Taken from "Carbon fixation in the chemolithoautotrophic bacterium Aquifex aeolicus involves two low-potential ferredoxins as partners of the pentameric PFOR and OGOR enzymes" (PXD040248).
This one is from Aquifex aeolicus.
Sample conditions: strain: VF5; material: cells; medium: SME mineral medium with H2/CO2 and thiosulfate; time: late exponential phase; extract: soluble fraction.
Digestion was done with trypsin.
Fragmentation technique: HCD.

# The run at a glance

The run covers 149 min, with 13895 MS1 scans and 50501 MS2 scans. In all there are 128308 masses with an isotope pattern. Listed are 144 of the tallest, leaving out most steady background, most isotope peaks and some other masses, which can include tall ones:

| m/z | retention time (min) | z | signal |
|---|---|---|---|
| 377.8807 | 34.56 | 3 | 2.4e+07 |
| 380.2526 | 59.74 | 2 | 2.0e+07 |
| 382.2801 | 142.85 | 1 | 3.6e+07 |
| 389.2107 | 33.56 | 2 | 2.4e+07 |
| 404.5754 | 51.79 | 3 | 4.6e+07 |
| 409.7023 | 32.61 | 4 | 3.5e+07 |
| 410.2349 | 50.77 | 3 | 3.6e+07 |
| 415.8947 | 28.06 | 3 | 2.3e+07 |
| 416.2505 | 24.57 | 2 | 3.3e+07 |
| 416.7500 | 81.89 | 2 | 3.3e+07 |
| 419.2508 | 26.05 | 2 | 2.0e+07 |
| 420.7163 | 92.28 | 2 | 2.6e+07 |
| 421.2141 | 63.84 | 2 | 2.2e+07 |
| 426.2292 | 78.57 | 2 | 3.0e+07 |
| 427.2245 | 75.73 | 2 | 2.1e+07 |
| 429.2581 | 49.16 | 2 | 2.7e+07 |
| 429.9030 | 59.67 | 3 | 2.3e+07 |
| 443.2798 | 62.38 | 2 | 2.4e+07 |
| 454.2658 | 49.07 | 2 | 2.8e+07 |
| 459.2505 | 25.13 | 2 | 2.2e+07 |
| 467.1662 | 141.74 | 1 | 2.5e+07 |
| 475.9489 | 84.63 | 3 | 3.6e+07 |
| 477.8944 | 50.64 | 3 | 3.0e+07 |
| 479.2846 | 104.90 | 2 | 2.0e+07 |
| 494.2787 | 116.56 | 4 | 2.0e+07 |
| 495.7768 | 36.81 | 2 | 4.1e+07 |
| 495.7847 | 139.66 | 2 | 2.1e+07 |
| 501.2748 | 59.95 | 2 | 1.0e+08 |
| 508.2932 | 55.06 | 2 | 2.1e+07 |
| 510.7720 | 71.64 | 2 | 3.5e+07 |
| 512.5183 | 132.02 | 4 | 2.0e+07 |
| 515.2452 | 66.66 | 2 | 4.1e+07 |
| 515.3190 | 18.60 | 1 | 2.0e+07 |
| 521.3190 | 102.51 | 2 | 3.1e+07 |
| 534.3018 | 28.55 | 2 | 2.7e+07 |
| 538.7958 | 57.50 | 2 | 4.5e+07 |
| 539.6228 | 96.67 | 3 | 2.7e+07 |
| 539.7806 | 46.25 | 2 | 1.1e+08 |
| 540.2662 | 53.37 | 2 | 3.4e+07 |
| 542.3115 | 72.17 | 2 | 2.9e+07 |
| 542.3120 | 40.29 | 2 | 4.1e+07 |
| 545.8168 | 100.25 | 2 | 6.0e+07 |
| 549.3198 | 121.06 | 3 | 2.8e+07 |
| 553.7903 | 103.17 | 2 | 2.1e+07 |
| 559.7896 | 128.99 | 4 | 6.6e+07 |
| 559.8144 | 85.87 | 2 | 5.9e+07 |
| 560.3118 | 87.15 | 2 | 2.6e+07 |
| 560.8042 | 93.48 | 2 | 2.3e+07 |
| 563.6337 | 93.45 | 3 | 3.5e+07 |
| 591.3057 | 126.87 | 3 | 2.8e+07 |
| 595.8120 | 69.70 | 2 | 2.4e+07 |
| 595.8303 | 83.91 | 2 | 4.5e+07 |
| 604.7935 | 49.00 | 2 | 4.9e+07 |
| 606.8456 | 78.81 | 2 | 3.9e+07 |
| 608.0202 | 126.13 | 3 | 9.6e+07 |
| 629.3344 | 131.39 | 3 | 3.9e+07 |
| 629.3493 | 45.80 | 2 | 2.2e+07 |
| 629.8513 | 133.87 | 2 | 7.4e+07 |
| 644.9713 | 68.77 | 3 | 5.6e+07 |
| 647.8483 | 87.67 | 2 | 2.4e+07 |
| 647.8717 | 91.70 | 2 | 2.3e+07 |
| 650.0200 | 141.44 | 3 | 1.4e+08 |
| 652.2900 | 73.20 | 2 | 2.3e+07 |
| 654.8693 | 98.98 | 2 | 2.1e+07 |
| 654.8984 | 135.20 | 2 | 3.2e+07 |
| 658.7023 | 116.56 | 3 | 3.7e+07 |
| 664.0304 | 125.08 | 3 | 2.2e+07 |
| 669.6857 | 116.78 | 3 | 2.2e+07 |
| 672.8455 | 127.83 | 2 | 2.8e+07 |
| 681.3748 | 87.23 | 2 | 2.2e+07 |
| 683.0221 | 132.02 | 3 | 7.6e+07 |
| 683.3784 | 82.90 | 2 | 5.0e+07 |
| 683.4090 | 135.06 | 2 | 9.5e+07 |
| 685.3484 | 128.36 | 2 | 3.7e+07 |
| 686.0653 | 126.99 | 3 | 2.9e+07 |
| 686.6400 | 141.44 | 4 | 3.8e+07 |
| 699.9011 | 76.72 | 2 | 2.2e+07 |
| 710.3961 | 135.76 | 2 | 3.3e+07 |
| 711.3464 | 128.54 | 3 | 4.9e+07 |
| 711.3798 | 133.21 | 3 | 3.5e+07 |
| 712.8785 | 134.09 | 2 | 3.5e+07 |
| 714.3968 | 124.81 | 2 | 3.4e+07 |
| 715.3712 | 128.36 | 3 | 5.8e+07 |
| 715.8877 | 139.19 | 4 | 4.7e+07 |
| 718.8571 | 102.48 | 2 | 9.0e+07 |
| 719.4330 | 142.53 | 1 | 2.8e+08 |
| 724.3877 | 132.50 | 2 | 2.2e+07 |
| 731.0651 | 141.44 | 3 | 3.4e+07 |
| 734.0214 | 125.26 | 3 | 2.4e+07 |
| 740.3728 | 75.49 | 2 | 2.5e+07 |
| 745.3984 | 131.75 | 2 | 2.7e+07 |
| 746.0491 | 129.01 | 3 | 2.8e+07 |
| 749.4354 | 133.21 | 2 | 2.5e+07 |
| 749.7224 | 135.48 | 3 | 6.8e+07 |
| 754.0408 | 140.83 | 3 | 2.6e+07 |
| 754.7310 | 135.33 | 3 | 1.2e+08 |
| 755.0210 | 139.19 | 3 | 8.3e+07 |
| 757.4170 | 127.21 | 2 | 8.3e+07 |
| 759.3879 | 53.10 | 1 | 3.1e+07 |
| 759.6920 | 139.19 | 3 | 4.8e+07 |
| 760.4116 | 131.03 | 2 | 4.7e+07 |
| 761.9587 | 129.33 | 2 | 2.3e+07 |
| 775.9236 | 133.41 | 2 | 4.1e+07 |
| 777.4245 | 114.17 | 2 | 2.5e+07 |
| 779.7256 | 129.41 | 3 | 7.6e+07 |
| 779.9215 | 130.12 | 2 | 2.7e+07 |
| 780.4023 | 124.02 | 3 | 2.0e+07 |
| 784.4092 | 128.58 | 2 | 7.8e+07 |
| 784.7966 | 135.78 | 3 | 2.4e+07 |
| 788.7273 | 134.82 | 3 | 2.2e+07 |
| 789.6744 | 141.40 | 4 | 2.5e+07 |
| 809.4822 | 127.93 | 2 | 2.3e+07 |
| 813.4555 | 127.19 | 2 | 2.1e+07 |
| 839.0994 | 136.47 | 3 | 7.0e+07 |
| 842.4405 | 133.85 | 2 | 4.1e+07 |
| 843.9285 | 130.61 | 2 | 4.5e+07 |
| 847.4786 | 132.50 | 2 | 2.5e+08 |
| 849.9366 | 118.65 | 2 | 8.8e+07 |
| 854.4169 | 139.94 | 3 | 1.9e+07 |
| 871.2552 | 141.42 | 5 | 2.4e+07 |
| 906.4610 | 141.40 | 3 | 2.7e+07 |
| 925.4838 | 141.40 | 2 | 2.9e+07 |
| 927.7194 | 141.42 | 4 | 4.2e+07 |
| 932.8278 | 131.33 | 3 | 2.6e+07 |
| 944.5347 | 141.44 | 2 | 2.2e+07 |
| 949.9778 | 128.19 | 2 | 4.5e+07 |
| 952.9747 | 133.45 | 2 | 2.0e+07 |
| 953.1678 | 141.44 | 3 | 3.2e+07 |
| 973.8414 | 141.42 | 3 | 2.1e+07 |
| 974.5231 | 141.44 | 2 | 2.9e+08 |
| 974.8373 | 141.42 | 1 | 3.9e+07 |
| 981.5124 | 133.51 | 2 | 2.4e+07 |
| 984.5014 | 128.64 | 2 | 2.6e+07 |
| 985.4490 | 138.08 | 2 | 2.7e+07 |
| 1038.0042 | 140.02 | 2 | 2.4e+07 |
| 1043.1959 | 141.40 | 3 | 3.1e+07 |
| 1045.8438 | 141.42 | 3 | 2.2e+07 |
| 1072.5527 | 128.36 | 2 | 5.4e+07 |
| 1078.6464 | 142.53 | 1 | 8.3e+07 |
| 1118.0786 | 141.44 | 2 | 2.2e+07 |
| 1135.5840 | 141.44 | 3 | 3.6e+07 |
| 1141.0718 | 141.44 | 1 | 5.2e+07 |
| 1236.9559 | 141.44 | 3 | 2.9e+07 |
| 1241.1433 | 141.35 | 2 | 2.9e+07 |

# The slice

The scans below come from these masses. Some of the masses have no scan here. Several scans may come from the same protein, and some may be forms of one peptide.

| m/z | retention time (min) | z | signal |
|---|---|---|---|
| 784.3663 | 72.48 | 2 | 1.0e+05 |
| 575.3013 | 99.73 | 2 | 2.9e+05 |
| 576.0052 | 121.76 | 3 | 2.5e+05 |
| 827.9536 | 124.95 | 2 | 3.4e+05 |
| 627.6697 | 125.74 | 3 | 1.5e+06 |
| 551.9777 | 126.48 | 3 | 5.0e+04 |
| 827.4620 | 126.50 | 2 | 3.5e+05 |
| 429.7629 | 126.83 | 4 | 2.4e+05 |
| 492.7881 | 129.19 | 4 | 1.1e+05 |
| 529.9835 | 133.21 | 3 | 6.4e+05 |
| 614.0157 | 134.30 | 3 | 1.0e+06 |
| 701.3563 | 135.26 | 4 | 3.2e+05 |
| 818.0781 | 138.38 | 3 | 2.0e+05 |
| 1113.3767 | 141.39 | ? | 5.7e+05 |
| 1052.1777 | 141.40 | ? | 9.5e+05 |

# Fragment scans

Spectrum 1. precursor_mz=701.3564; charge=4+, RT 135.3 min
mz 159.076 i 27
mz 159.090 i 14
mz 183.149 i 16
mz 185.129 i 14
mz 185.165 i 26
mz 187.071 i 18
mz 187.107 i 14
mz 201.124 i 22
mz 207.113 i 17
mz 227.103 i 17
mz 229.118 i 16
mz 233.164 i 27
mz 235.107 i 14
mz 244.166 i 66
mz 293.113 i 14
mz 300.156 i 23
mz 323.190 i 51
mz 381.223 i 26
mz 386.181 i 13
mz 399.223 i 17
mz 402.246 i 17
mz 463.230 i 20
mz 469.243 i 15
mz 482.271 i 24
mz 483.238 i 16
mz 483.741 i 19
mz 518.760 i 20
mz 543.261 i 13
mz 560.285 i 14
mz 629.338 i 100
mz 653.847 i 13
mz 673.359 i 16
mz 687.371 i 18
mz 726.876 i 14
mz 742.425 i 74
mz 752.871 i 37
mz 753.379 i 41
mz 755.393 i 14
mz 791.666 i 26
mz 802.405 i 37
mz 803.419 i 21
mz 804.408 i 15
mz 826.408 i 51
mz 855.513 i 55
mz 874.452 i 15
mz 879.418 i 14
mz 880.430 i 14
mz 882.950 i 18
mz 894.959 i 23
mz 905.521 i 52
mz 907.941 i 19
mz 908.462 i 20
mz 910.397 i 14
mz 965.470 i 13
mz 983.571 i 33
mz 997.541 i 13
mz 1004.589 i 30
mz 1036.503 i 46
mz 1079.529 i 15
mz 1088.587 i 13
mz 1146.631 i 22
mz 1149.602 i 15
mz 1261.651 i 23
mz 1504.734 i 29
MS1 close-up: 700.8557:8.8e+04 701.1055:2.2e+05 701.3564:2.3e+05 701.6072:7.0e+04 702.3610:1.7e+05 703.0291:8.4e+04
Peak identities:
159.076,int(GE-CO)
185.129,int(AL)
187.071,int(GE)
207.113,int(YA-CO)
235.107,int(YA)
244.166,y2+
293.113,int(EY)
381.223,y3+
386.181,int(FTH)
463.230,b4+
482.271,y4+
483.238,b8++
483.741,b8++ isotope
518.760,b9++
543.261,b5-NH3+
560.285,b5+
629.338,y5+
673.359,b6+
687.371,int(PIEYAL)
742.425,y6+
752.871,y13++
753.379,y13++ isotope
802.405,b7+
826.408,y14++
855.513,y7+
874.452,y15-NH3++
882.950,y15++
965.470,b8+
983.571,y8+
1036.503,b9+
1146.631,y9+
1149.602,b10+
1261.651,y10+
1504.734,y13+
Candidates, best first:
1. YGKNPIEYALFGGEDYQLLFTHPK picked at isotope +2 [0.99]
Source protein: Thiamine-monophosphate kinase (thiL, O67883)

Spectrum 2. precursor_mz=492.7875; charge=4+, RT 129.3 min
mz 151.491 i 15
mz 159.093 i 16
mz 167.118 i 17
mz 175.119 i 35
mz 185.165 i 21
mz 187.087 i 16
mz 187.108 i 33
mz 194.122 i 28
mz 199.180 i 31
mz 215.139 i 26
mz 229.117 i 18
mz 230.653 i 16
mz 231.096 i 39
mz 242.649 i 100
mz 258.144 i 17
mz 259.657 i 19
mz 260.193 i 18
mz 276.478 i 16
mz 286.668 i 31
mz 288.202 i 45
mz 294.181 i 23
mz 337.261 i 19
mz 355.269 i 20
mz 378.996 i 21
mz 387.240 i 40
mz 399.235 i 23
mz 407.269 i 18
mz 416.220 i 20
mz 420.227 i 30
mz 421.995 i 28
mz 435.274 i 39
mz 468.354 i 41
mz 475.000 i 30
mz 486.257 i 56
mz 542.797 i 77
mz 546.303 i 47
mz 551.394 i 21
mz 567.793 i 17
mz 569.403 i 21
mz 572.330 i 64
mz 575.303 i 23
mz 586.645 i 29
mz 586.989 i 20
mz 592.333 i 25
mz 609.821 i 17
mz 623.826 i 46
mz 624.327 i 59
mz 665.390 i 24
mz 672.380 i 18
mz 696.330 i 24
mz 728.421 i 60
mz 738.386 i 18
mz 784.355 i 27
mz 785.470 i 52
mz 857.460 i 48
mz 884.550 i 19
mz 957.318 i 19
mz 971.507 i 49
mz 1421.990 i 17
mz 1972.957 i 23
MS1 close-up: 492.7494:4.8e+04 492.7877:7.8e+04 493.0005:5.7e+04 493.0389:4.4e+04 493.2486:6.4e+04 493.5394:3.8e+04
Peak identities:
175.119,y1+
215.139,int(LT)
286.668,y4++
288.202,y2+
337.261,b3-H2O+
355.269,b3+
420.227,y7-H2O++
435.274,y3+
468.354,b4+
486.257,y8++
542.797,y9++
551.394,b5-H2O+
569.403,b5+
572.330,y4+
592.333,y10++
728.421,y6+
785.470,b7+
857.460,y7+
884.550,b8+
971.507,y8+
Candidates, best first:
1. KLLLTTDVLNEGVHFLR [0.99]
Source protein: Thiamine-monophosphate kinase (thiL, O67883)

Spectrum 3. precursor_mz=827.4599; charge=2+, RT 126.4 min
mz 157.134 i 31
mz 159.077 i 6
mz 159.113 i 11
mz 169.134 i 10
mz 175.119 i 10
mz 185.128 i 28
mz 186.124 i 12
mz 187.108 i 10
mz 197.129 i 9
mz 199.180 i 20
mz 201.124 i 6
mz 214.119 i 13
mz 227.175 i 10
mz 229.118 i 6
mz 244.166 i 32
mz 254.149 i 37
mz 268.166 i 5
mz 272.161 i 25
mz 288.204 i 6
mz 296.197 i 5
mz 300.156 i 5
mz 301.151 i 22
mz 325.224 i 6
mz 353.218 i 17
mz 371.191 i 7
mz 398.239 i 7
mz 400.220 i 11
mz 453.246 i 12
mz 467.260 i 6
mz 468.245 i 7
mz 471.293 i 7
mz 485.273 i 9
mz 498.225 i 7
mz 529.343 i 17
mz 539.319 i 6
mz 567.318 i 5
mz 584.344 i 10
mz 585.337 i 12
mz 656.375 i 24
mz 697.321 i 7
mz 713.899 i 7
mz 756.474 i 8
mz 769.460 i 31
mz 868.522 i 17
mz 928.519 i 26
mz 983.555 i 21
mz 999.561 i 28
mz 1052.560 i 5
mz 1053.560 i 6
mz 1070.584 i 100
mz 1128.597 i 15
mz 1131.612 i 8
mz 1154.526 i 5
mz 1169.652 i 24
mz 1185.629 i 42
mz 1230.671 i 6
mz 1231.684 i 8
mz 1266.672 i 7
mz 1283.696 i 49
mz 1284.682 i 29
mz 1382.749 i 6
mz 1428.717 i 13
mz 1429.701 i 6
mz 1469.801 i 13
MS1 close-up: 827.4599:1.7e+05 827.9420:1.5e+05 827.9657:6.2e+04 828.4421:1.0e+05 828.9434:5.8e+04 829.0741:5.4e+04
Peak identities:
157.134,a2+
159.113,int(SV-CO)
185.128,b2+
186.124,int(VN-CO)
187.108,int(SV)
201.124,int(IS)
214.119,int(VN)
244.166,y2+
254.149,b3-H2O+
268.166,int(GLP)
272.161,b3+
301.151,int(SVN)
353.218,b4-H2O+
398.239,int(VIAN)
400.220,int(SVNV)
467.260,b5-H2O+
468.245,b5-NH3+
471.293,y5+
485.273,b5+
567.318,b6-NH3+
584.344,b6+
585.337,y6+
656.375,y7+
769.460,y8+
868.522,y9+
983.555,y10+
1052.560,b11-NH3+
1053.560,y11-NH3+
1070.584,y11+
1169.652,y12+
1266.672,y13-NH3+
1283.696,y13+
1469.801,y15+
Candidates, best first:
1. AISVNVSDVIANGGLPK [0.99]
Source protein: Thiamine-monophosphate kinase (thiL, O67883)

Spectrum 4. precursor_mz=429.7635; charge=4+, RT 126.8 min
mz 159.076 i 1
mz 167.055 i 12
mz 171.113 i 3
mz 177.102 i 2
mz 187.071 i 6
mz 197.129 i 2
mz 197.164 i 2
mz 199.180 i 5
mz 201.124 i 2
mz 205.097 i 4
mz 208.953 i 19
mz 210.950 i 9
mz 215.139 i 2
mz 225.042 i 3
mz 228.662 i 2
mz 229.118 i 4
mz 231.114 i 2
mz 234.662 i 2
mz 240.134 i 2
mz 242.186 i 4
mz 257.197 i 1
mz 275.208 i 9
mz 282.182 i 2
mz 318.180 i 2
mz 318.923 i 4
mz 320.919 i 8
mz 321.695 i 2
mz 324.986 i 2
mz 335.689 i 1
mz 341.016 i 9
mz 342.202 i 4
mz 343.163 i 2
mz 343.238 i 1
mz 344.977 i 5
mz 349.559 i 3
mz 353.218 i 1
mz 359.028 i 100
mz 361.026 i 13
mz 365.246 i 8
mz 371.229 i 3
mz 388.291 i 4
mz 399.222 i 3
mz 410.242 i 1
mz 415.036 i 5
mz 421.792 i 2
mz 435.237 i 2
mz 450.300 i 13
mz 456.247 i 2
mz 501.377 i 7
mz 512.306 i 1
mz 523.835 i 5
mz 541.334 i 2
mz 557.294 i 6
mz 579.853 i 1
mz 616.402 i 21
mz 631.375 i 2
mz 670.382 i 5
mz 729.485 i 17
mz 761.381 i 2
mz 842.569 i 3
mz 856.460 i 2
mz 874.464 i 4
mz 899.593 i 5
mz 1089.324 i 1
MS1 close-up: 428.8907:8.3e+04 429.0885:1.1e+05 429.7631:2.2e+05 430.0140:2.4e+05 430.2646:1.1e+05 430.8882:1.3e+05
Peak identities:
242.186,b2+
257.197,y2-H2O+
275.208,y2+
318.180,int(FGL)
335.689,b6++
342.202,int(LID)
343.238,a3+
349.559,y9+++
353.218,b3-H2O+
365.246,y6++
371.229,b3+
388.291,y3+
399.222,int(GLID)
421.792,y7++
450.300,y8++
501.377,y4+
523.835,y9++
541.334,b5+
616.402,y5+
670.382,b6+
729.485,y6+
842.569,y7+
856.460,b8-H2O+
874.464,b8+
899.593,y8+
Candidates, best first:
1. LKELGEFGLIDLIKK [0.99]
Source protein: Thiamine-monophosphate kinase (thiL, O67883)

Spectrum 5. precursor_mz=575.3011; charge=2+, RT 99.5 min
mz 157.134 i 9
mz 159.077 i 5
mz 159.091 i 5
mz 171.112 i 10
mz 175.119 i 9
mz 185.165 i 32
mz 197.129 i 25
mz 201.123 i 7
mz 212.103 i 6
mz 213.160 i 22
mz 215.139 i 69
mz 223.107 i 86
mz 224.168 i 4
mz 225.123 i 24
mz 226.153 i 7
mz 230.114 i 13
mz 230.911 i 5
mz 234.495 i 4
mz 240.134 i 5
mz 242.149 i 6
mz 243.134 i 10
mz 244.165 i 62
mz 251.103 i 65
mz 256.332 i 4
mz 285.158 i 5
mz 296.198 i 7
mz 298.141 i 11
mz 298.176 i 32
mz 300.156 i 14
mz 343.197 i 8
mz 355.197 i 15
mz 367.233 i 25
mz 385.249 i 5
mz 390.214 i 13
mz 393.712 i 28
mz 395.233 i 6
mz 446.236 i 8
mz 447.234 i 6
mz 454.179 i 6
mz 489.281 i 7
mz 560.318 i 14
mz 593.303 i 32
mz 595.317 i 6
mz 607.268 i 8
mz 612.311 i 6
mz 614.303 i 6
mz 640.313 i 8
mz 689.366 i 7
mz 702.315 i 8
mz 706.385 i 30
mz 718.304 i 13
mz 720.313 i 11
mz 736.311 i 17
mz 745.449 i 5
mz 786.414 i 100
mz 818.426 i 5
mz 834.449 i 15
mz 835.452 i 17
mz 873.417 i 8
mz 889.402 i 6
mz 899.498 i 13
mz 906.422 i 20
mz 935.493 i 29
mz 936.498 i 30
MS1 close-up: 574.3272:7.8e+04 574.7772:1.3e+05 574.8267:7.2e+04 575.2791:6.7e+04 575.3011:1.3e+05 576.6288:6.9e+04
Peak identities:
159.091,imm W
223.107,a2+
251.103,b2+
298.141,int(PEA)
300.156,int(EAV)
390.214,y3+
393.712,y7++
489.281,y4+
560.318,y5+
640.313,int(PEAVGW)
689.366,y6+
786.414,y7+
899.498,y8+
Candidates, best first:
1. SYIPEAVGWK [0.99]
Source protein: Thiamine-monophosphate kinase (thiL, O67883)

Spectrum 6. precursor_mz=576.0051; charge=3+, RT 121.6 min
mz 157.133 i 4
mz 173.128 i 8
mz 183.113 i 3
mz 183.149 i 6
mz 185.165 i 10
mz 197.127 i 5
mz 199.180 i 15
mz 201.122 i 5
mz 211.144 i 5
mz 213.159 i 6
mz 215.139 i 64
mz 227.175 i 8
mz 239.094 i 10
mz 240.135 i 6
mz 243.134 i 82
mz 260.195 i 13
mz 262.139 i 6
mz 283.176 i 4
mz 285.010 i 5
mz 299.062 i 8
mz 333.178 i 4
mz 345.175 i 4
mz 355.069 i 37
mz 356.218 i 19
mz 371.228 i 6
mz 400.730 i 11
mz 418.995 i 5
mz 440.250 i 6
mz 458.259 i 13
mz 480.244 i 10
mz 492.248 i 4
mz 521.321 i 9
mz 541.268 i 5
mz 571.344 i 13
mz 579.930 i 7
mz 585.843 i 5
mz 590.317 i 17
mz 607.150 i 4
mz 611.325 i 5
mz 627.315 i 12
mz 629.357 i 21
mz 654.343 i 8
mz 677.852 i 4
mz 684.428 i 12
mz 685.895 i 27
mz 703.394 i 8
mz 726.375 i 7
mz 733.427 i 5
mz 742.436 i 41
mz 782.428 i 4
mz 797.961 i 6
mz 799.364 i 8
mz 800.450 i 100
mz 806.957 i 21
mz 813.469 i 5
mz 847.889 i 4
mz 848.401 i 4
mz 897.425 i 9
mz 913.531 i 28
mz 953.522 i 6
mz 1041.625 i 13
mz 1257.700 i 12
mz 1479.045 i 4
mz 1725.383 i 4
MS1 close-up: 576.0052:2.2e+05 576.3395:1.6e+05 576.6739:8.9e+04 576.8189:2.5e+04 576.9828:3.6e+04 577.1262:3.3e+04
Peak identities:
173.128,int(LS-CO)
183.113,int(LS-H2O)
183.149,int(LP-CO)
199.180,int(IL-CO)
201.122,int(LS)
211.144,int(LP)
215.139,a2+
227.175,int(IL)
243.134,b2+
260.195,y2+
345.175,int(SEK)
356.218,b3+
371.228,y3-H2O+
400.730,y7++
458.259,int(LSEK)
521.321,y9++
585.843,y10++
590.317,y5+
629.357,y11++
654.343,int(PLSNEL)
685.895,y12++
703.394,y6+
733.427,y13-H2O++
742.436,y13++
782.428,y7-H2O+
797.961,y14-H2O++
800.450,y7+
806.957,y14++
813.469,b7+
913.531,y8+
1041.625,y9+
1257.700,y11+
Candidates, best first:
1. IEILSEKLPLSNELK [0.99]
Source protein: Thiamine-monophosphate kinase (thiL, O67883)

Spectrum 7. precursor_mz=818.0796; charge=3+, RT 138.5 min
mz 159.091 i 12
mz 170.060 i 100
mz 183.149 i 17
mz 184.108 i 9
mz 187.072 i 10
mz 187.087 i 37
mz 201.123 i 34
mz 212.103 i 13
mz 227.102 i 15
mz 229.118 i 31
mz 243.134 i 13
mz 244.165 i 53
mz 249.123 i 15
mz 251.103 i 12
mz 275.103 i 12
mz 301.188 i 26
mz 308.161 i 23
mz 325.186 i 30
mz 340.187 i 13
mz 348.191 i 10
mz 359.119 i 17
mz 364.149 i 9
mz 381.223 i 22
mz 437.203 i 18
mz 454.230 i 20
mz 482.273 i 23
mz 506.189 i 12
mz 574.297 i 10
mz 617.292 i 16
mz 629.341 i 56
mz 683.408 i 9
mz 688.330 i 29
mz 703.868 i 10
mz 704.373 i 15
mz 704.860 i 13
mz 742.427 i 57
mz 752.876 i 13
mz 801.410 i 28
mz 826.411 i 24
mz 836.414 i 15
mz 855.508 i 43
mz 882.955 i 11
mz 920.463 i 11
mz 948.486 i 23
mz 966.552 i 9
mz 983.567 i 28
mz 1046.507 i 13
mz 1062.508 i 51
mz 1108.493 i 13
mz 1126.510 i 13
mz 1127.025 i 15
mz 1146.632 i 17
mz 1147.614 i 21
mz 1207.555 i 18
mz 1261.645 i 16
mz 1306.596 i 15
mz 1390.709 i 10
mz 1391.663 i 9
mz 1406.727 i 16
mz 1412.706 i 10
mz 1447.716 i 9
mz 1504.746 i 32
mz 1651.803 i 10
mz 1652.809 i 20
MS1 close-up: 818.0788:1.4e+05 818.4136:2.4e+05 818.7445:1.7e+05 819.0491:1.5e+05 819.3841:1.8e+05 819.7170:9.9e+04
Peak identities:
184.108,a2+
187.072,int(GE)
212.103,b2+
243.134,int(IE)
244.165,y2+
249.123,int(FT)
308.161,b3-NH3+
325.186,b3+
340.187,int(PIE)
348.191,int(YAL)
359.119,int(GGED)
364.149,int(EYA)
381.223,y3+
437.203,b4-NH3+
454.230,b4+
482.273,y4+
617.292,b5+
629.341,y5+
688.330,b6+
742.427,y6+
752.876,y13++
801.410,b7+
826.411,y14++
855.508,y7+
882.955,y15++
948.486,b8+
966.552,y8-NH3+
983.567,y8+
1062.508,b10+
1146.632,y9+
1261.645,y10+
1306.596,b12+
1390.709,y11+
1447.716,y12+
1504.746,y13+
1651.803,y14+
Candidates, best first:
1. NPIEYALFGGEDYQLLFTHPK [0.99]
Source protein: Thiamine-monophosphate kinase (thiL, O67883)

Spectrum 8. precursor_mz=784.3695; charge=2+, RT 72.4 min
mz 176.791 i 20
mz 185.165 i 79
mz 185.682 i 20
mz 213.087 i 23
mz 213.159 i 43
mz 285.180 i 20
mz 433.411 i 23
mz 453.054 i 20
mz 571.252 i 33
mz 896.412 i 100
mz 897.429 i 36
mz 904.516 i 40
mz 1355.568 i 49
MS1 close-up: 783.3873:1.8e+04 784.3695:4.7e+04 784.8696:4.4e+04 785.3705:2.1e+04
Peak identities:
185.165,a2+
213.159,b2+
571.252,y4+
896.412,y7+
1355.568,y12+
Candidates, best first:
1. VIGDDTAPVEYC[+71.0371]SK [0.40]
Source protein: Thiamine-monophosphate kinase (thiL, O67883), if the peptide is right

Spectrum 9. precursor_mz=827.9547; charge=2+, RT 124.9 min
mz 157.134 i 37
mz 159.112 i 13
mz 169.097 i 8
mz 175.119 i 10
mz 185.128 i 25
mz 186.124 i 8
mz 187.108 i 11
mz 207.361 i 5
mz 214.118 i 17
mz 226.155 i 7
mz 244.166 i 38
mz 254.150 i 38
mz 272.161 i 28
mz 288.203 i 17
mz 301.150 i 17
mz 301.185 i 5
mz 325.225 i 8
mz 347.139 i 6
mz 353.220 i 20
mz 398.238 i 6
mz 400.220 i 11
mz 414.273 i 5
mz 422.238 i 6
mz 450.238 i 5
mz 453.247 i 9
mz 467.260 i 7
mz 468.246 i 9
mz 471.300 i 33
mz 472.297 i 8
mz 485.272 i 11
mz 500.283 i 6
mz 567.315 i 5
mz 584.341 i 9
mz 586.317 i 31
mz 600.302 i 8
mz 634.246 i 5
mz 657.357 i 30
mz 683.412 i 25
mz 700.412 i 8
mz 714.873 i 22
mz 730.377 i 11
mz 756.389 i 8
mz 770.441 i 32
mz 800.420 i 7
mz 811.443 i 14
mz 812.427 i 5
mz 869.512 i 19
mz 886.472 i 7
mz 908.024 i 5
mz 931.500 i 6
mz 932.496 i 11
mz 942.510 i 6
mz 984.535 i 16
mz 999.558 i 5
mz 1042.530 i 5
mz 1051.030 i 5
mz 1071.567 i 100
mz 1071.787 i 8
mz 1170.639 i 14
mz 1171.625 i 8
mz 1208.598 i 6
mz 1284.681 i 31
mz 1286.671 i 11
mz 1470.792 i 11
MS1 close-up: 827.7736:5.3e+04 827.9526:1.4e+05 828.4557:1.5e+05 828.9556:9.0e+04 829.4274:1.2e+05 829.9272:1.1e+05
Relative to scan 3, the neutral mass is about 0.99 Da heavier. The peaks in common include scan 3's b2+, b3+, b5+, b6+ and y2+. Moved by the same mass: that scan's y6+ to 586.317, y7+ to 657.357, y8+ to 770.441, y9+ to 869.512, y10+ to 984.535.
Peak identities:
157.134,a2+
159.112,int(SV-CO)
169.097,int(SV-H2O)
185.128,b2+
186.124,int(VN-CO)
187.108,int(SV)
214.118,int(VN)
226.155,y2-H2O+
244.166,y2+
254.150,b3-H2O+
272.161,b3+
301.150,int(SVN)
353.220,b4-H2O+
400.220,int(SVNV)
414.273,y4+
467.260,b5-H2O+
468.246,b5-NH3+
485.272,b5+
567.315,b6-NH3+
584.341,b6+
586.317,y6+
657.357,y7+
770.441,y8+
869.512,y9+
984.535,y10+
1071.567,y11+
1170.639,y12+
1284.681,y13+
1470.792,y15+
Candidates, best first:
1. AISVNVSDVIAN[+0.9840]GGLPK [0.99]
Source protein: Thiamine-monophosphate kinase (thiL, O67883)

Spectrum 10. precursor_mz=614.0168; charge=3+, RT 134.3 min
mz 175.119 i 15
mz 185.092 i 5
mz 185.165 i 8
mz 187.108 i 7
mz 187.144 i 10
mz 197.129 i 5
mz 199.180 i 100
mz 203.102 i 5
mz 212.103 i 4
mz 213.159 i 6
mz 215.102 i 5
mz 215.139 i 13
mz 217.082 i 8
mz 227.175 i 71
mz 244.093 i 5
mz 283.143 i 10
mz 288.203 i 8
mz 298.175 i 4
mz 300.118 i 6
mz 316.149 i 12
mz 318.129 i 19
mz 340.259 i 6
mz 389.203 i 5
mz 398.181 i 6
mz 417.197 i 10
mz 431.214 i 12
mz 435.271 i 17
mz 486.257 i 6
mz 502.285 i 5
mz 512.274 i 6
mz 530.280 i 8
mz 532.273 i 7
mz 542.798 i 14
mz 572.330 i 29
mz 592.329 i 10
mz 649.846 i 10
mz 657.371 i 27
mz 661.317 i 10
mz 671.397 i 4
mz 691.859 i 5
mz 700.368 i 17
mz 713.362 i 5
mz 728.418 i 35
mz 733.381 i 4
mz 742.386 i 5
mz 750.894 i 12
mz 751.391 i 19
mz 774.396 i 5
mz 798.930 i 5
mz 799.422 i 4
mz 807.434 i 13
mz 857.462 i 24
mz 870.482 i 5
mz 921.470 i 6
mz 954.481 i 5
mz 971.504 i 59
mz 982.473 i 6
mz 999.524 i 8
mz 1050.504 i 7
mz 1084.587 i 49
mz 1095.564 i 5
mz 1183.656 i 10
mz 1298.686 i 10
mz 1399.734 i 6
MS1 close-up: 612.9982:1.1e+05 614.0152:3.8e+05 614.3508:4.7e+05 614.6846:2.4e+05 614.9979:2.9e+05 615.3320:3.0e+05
Compared with scan 2, the neutral mass is about 128.09 Da lighter. Shared peaks include scan 2's y3+, y4+, y6+, y7+, y8+, y8++, y9++ and y10++. Shifted by that mass: that scan's b3+ to 227.175 (b2+ here), b4+ to 340.259 (b3+ here).
Peak identities:
175.119,y1+
185.092,int(TT-H2O)
185.165,int(VL-CO)
187.108,int(DV-CO)
187.144,int(LT-CO)
197.129,int(LT-H2O)
199.180,a2+
203.102,int(TT)
213.159,int(VL)
215.102,int(DV)
215.139,int(LT)
217.082,int(TD)
227.175,b2+
244.093,int(NE)
288.203,y2+
300.118,int(TTD-H2O)
316.149,int(TDV)
318.129,int(TTD)
340.259,b3+
417.197,int(TTDV)
431.214,int(LTTD)
435.271,y3+
486.257,y8++
542.798,y9++
572.330,y4+
592.329,y10++
649.846,y11++
671.397,y5+
691.859,y12-NH3++
700.368,y12++
728.418,y6+
742.386,y13-NH3++
750.894,y13++
751.391,y13++ isotope
807.434,y14++
857.462,y7+
954.481,y8-NH3+
971.504,y8+
1084.587,y9+
1183.656,y10+
1298.686,y11+
1399.734,y12+
Candidates, best first:
1. LLLTTDVLNEGVHFLR [0.99]
Source protein: Thiamine-monophosphate kinase (thiL, O67883)

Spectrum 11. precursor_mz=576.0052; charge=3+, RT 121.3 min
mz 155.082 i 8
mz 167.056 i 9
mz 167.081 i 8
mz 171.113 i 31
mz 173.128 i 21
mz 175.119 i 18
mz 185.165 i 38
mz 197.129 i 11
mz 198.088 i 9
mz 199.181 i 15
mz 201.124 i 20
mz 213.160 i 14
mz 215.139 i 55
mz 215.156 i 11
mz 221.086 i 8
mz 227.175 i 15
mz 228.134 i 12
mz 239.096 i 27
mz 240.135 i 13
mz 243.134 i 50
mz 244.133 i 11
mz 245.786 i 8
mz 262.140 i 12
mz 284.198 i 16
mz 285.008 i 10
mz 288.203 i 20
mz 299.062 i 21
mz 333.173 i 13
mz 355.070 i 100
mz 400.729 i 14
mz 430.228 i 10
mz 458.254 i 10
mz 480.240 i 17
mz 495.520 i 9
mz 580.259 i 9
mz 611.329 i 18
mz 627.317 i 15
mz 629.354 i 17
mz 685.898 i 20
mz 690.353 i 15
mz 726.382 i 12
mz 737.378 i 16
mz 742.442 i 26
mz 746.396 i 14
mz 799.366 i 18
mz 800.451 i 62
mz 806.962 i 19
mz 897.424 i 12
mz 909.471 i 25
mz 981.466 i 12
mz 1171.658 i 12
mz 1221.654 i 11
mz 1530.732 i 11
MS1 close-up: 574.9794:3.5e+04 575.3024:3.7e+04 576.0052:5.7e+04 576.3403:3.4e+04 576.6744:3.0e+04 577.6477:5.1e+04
Same precursor as scan 6 and at about the same time. Shared peaks include that scan's b2+, y7+, y7++, y11++, y12++, y13++ and y14++.
Peak identities:
215.139,a2+
243.134,b2+
400.729,y7++
629.354,y11++
685.898,y12++
742.442,y13++
800.451,y7+
806.962,y14++
Candidates, best first:
1. IEILSEKLPLSNELK [0.90]
Source protein: Thiamine-monophosphate kinase (thiL, O67883)

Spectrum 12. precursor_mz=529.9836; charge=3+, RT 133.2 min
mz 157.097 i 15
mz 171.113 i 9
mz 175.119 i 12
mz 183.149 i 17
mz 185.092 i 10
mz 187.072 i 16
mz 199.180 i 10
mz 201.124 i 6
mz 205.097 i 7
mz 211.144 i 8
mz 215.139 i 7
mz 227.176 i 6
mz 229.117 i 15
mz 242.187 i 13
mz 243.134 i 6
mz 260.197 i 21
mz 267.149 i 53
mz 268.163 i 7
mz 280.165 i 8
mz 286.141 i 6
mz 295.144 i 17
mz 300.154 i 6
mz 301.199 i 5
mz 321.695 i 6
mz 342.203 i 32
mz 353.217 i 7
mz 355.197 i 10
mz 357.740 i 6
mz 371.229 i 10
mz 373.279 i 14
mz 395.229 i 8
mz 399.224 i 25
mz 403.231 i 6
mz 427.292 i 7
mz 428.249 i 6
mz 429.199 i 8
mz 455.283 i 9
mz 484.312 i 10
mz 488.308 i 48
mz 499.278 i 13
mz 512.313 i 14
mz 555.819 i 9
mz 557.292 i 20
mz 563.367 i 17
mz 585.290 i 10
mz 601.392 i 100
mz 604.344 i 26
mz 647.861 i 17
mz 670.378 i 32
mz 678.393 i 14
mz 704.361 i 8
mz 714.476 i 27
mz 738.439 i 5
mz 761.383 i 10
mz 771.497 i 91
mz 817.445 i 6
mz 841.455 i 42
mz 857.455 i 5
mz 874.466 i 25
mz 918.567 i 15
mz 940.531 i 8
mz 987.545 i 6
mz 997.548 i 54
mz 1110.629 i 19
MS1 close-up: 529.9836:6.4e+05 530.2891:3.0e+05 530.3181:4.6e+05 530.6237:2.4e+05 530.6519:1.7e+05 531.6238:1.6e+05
Relative to scan 4, the neutral mass is about 128.10 Da lighter. The peaks in common include scan 4's b2+, b3+, b6+ and b8+. Shifted by that mass, divided by the ion's charge: scan 4's y3+ to 260.197 (y2+ here), y4+ to 373.279 (y3+ here), y5+ to 488.308 (y4+ here), y6+ to 601.392 (y5+ here), y6++ to 301.199 (y5++ here).
Peak identities:
171.113,int(LG)
187.072,int(GE)
199.180,int(LI-CO)
201.124,int(ID-CO)
205.097,int(FG)
215.139,int(EL-CO)
227.176,int(LI)
229.117,int(ID)
242.187,b2+
243.134,int(EL)
260.197,y2+
300.154,int(ELG)
301.199,y5++
342.203,int(LID)
353.217,b3-H2O+
357.740,y6++
371.229,b3+
373.279,y3+
399.224,int(GLID)
428.249,int(KELG)
429.199,int(ELGE)
455.283,int(LIDL)
484.312,b4+
488.308,y4+
601.392,y5+
670.378,b6+
714.476,y6+
771.497,y7+
817.445,b7+
874.466,b8+
918.567,y8+
987.545,b9+
Candidates, best first:
1. LKELGEFGLIDLIK [0.99]
Source protein: Thiamine-monophosphate kinase (thiL, O67883)
Another precursor seems to contribute: FFSPLGVYDFIKR (3+), giving y1+ 175.119, b2+ 295.144, y4+ 563.367, y5+ 678.393, y6+ 841.455, y7+ 940.531, y8+ 997.548, y9+ 1110.629

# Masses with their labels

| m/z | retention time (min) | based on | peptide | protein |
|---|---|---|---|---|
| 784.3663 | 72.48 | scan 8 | VIGDDTAPVEYC[+71.0371]SK (only a guess) | thiL, if the peptide is right |
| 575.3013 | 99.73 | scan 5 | SYIPEAVGWK | thiL |
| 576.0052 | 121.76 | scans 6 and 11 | IEILSEKLPLSNELK | thiL |
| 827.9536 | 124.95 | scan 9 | AISVNVSDVIAN[+0.9840]GGLPK | thiL |
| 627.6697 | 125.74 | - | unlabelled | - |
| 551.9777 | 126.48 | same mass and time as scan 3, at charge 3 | AISVNVSDVIANGGLPK | thiL |
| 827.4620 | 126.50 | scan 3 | AISVNVSDVIANGGLPK | thiL |
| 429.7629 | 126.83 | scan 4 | LKELGEFGLIDLIKK | thiL |
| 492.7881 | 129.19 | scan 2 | KLLLTTDVLNEGVHFLR | thiL |
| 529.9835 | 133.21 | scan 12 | LKELGEFGLIDLIK | thiL |
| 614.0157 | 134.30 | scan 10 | LLLTTDVLNEGVHFLR | thiL |
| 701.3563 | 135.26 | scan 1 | YGKNPIEYALFGGEDYQLLFTHPK picked at isotope +2 | thiL |
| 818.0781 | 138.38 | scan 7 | NPIEYALFGGEDYQLLFTHPK | thiL |
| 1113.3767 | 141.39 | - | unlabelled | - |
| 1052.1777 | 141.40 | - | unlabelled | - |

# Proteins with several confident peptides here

- Scans 1, 2, 3, 4, 5, 6, 7, 9, 10, 11 and 12: 9 peptides of Thiamine-monophosphate kinase (thiL, O67883). These scans cover residues 3-17, 37-80, 227-241 and 247-270 of its 306 residues. Scan 8 may belong here too.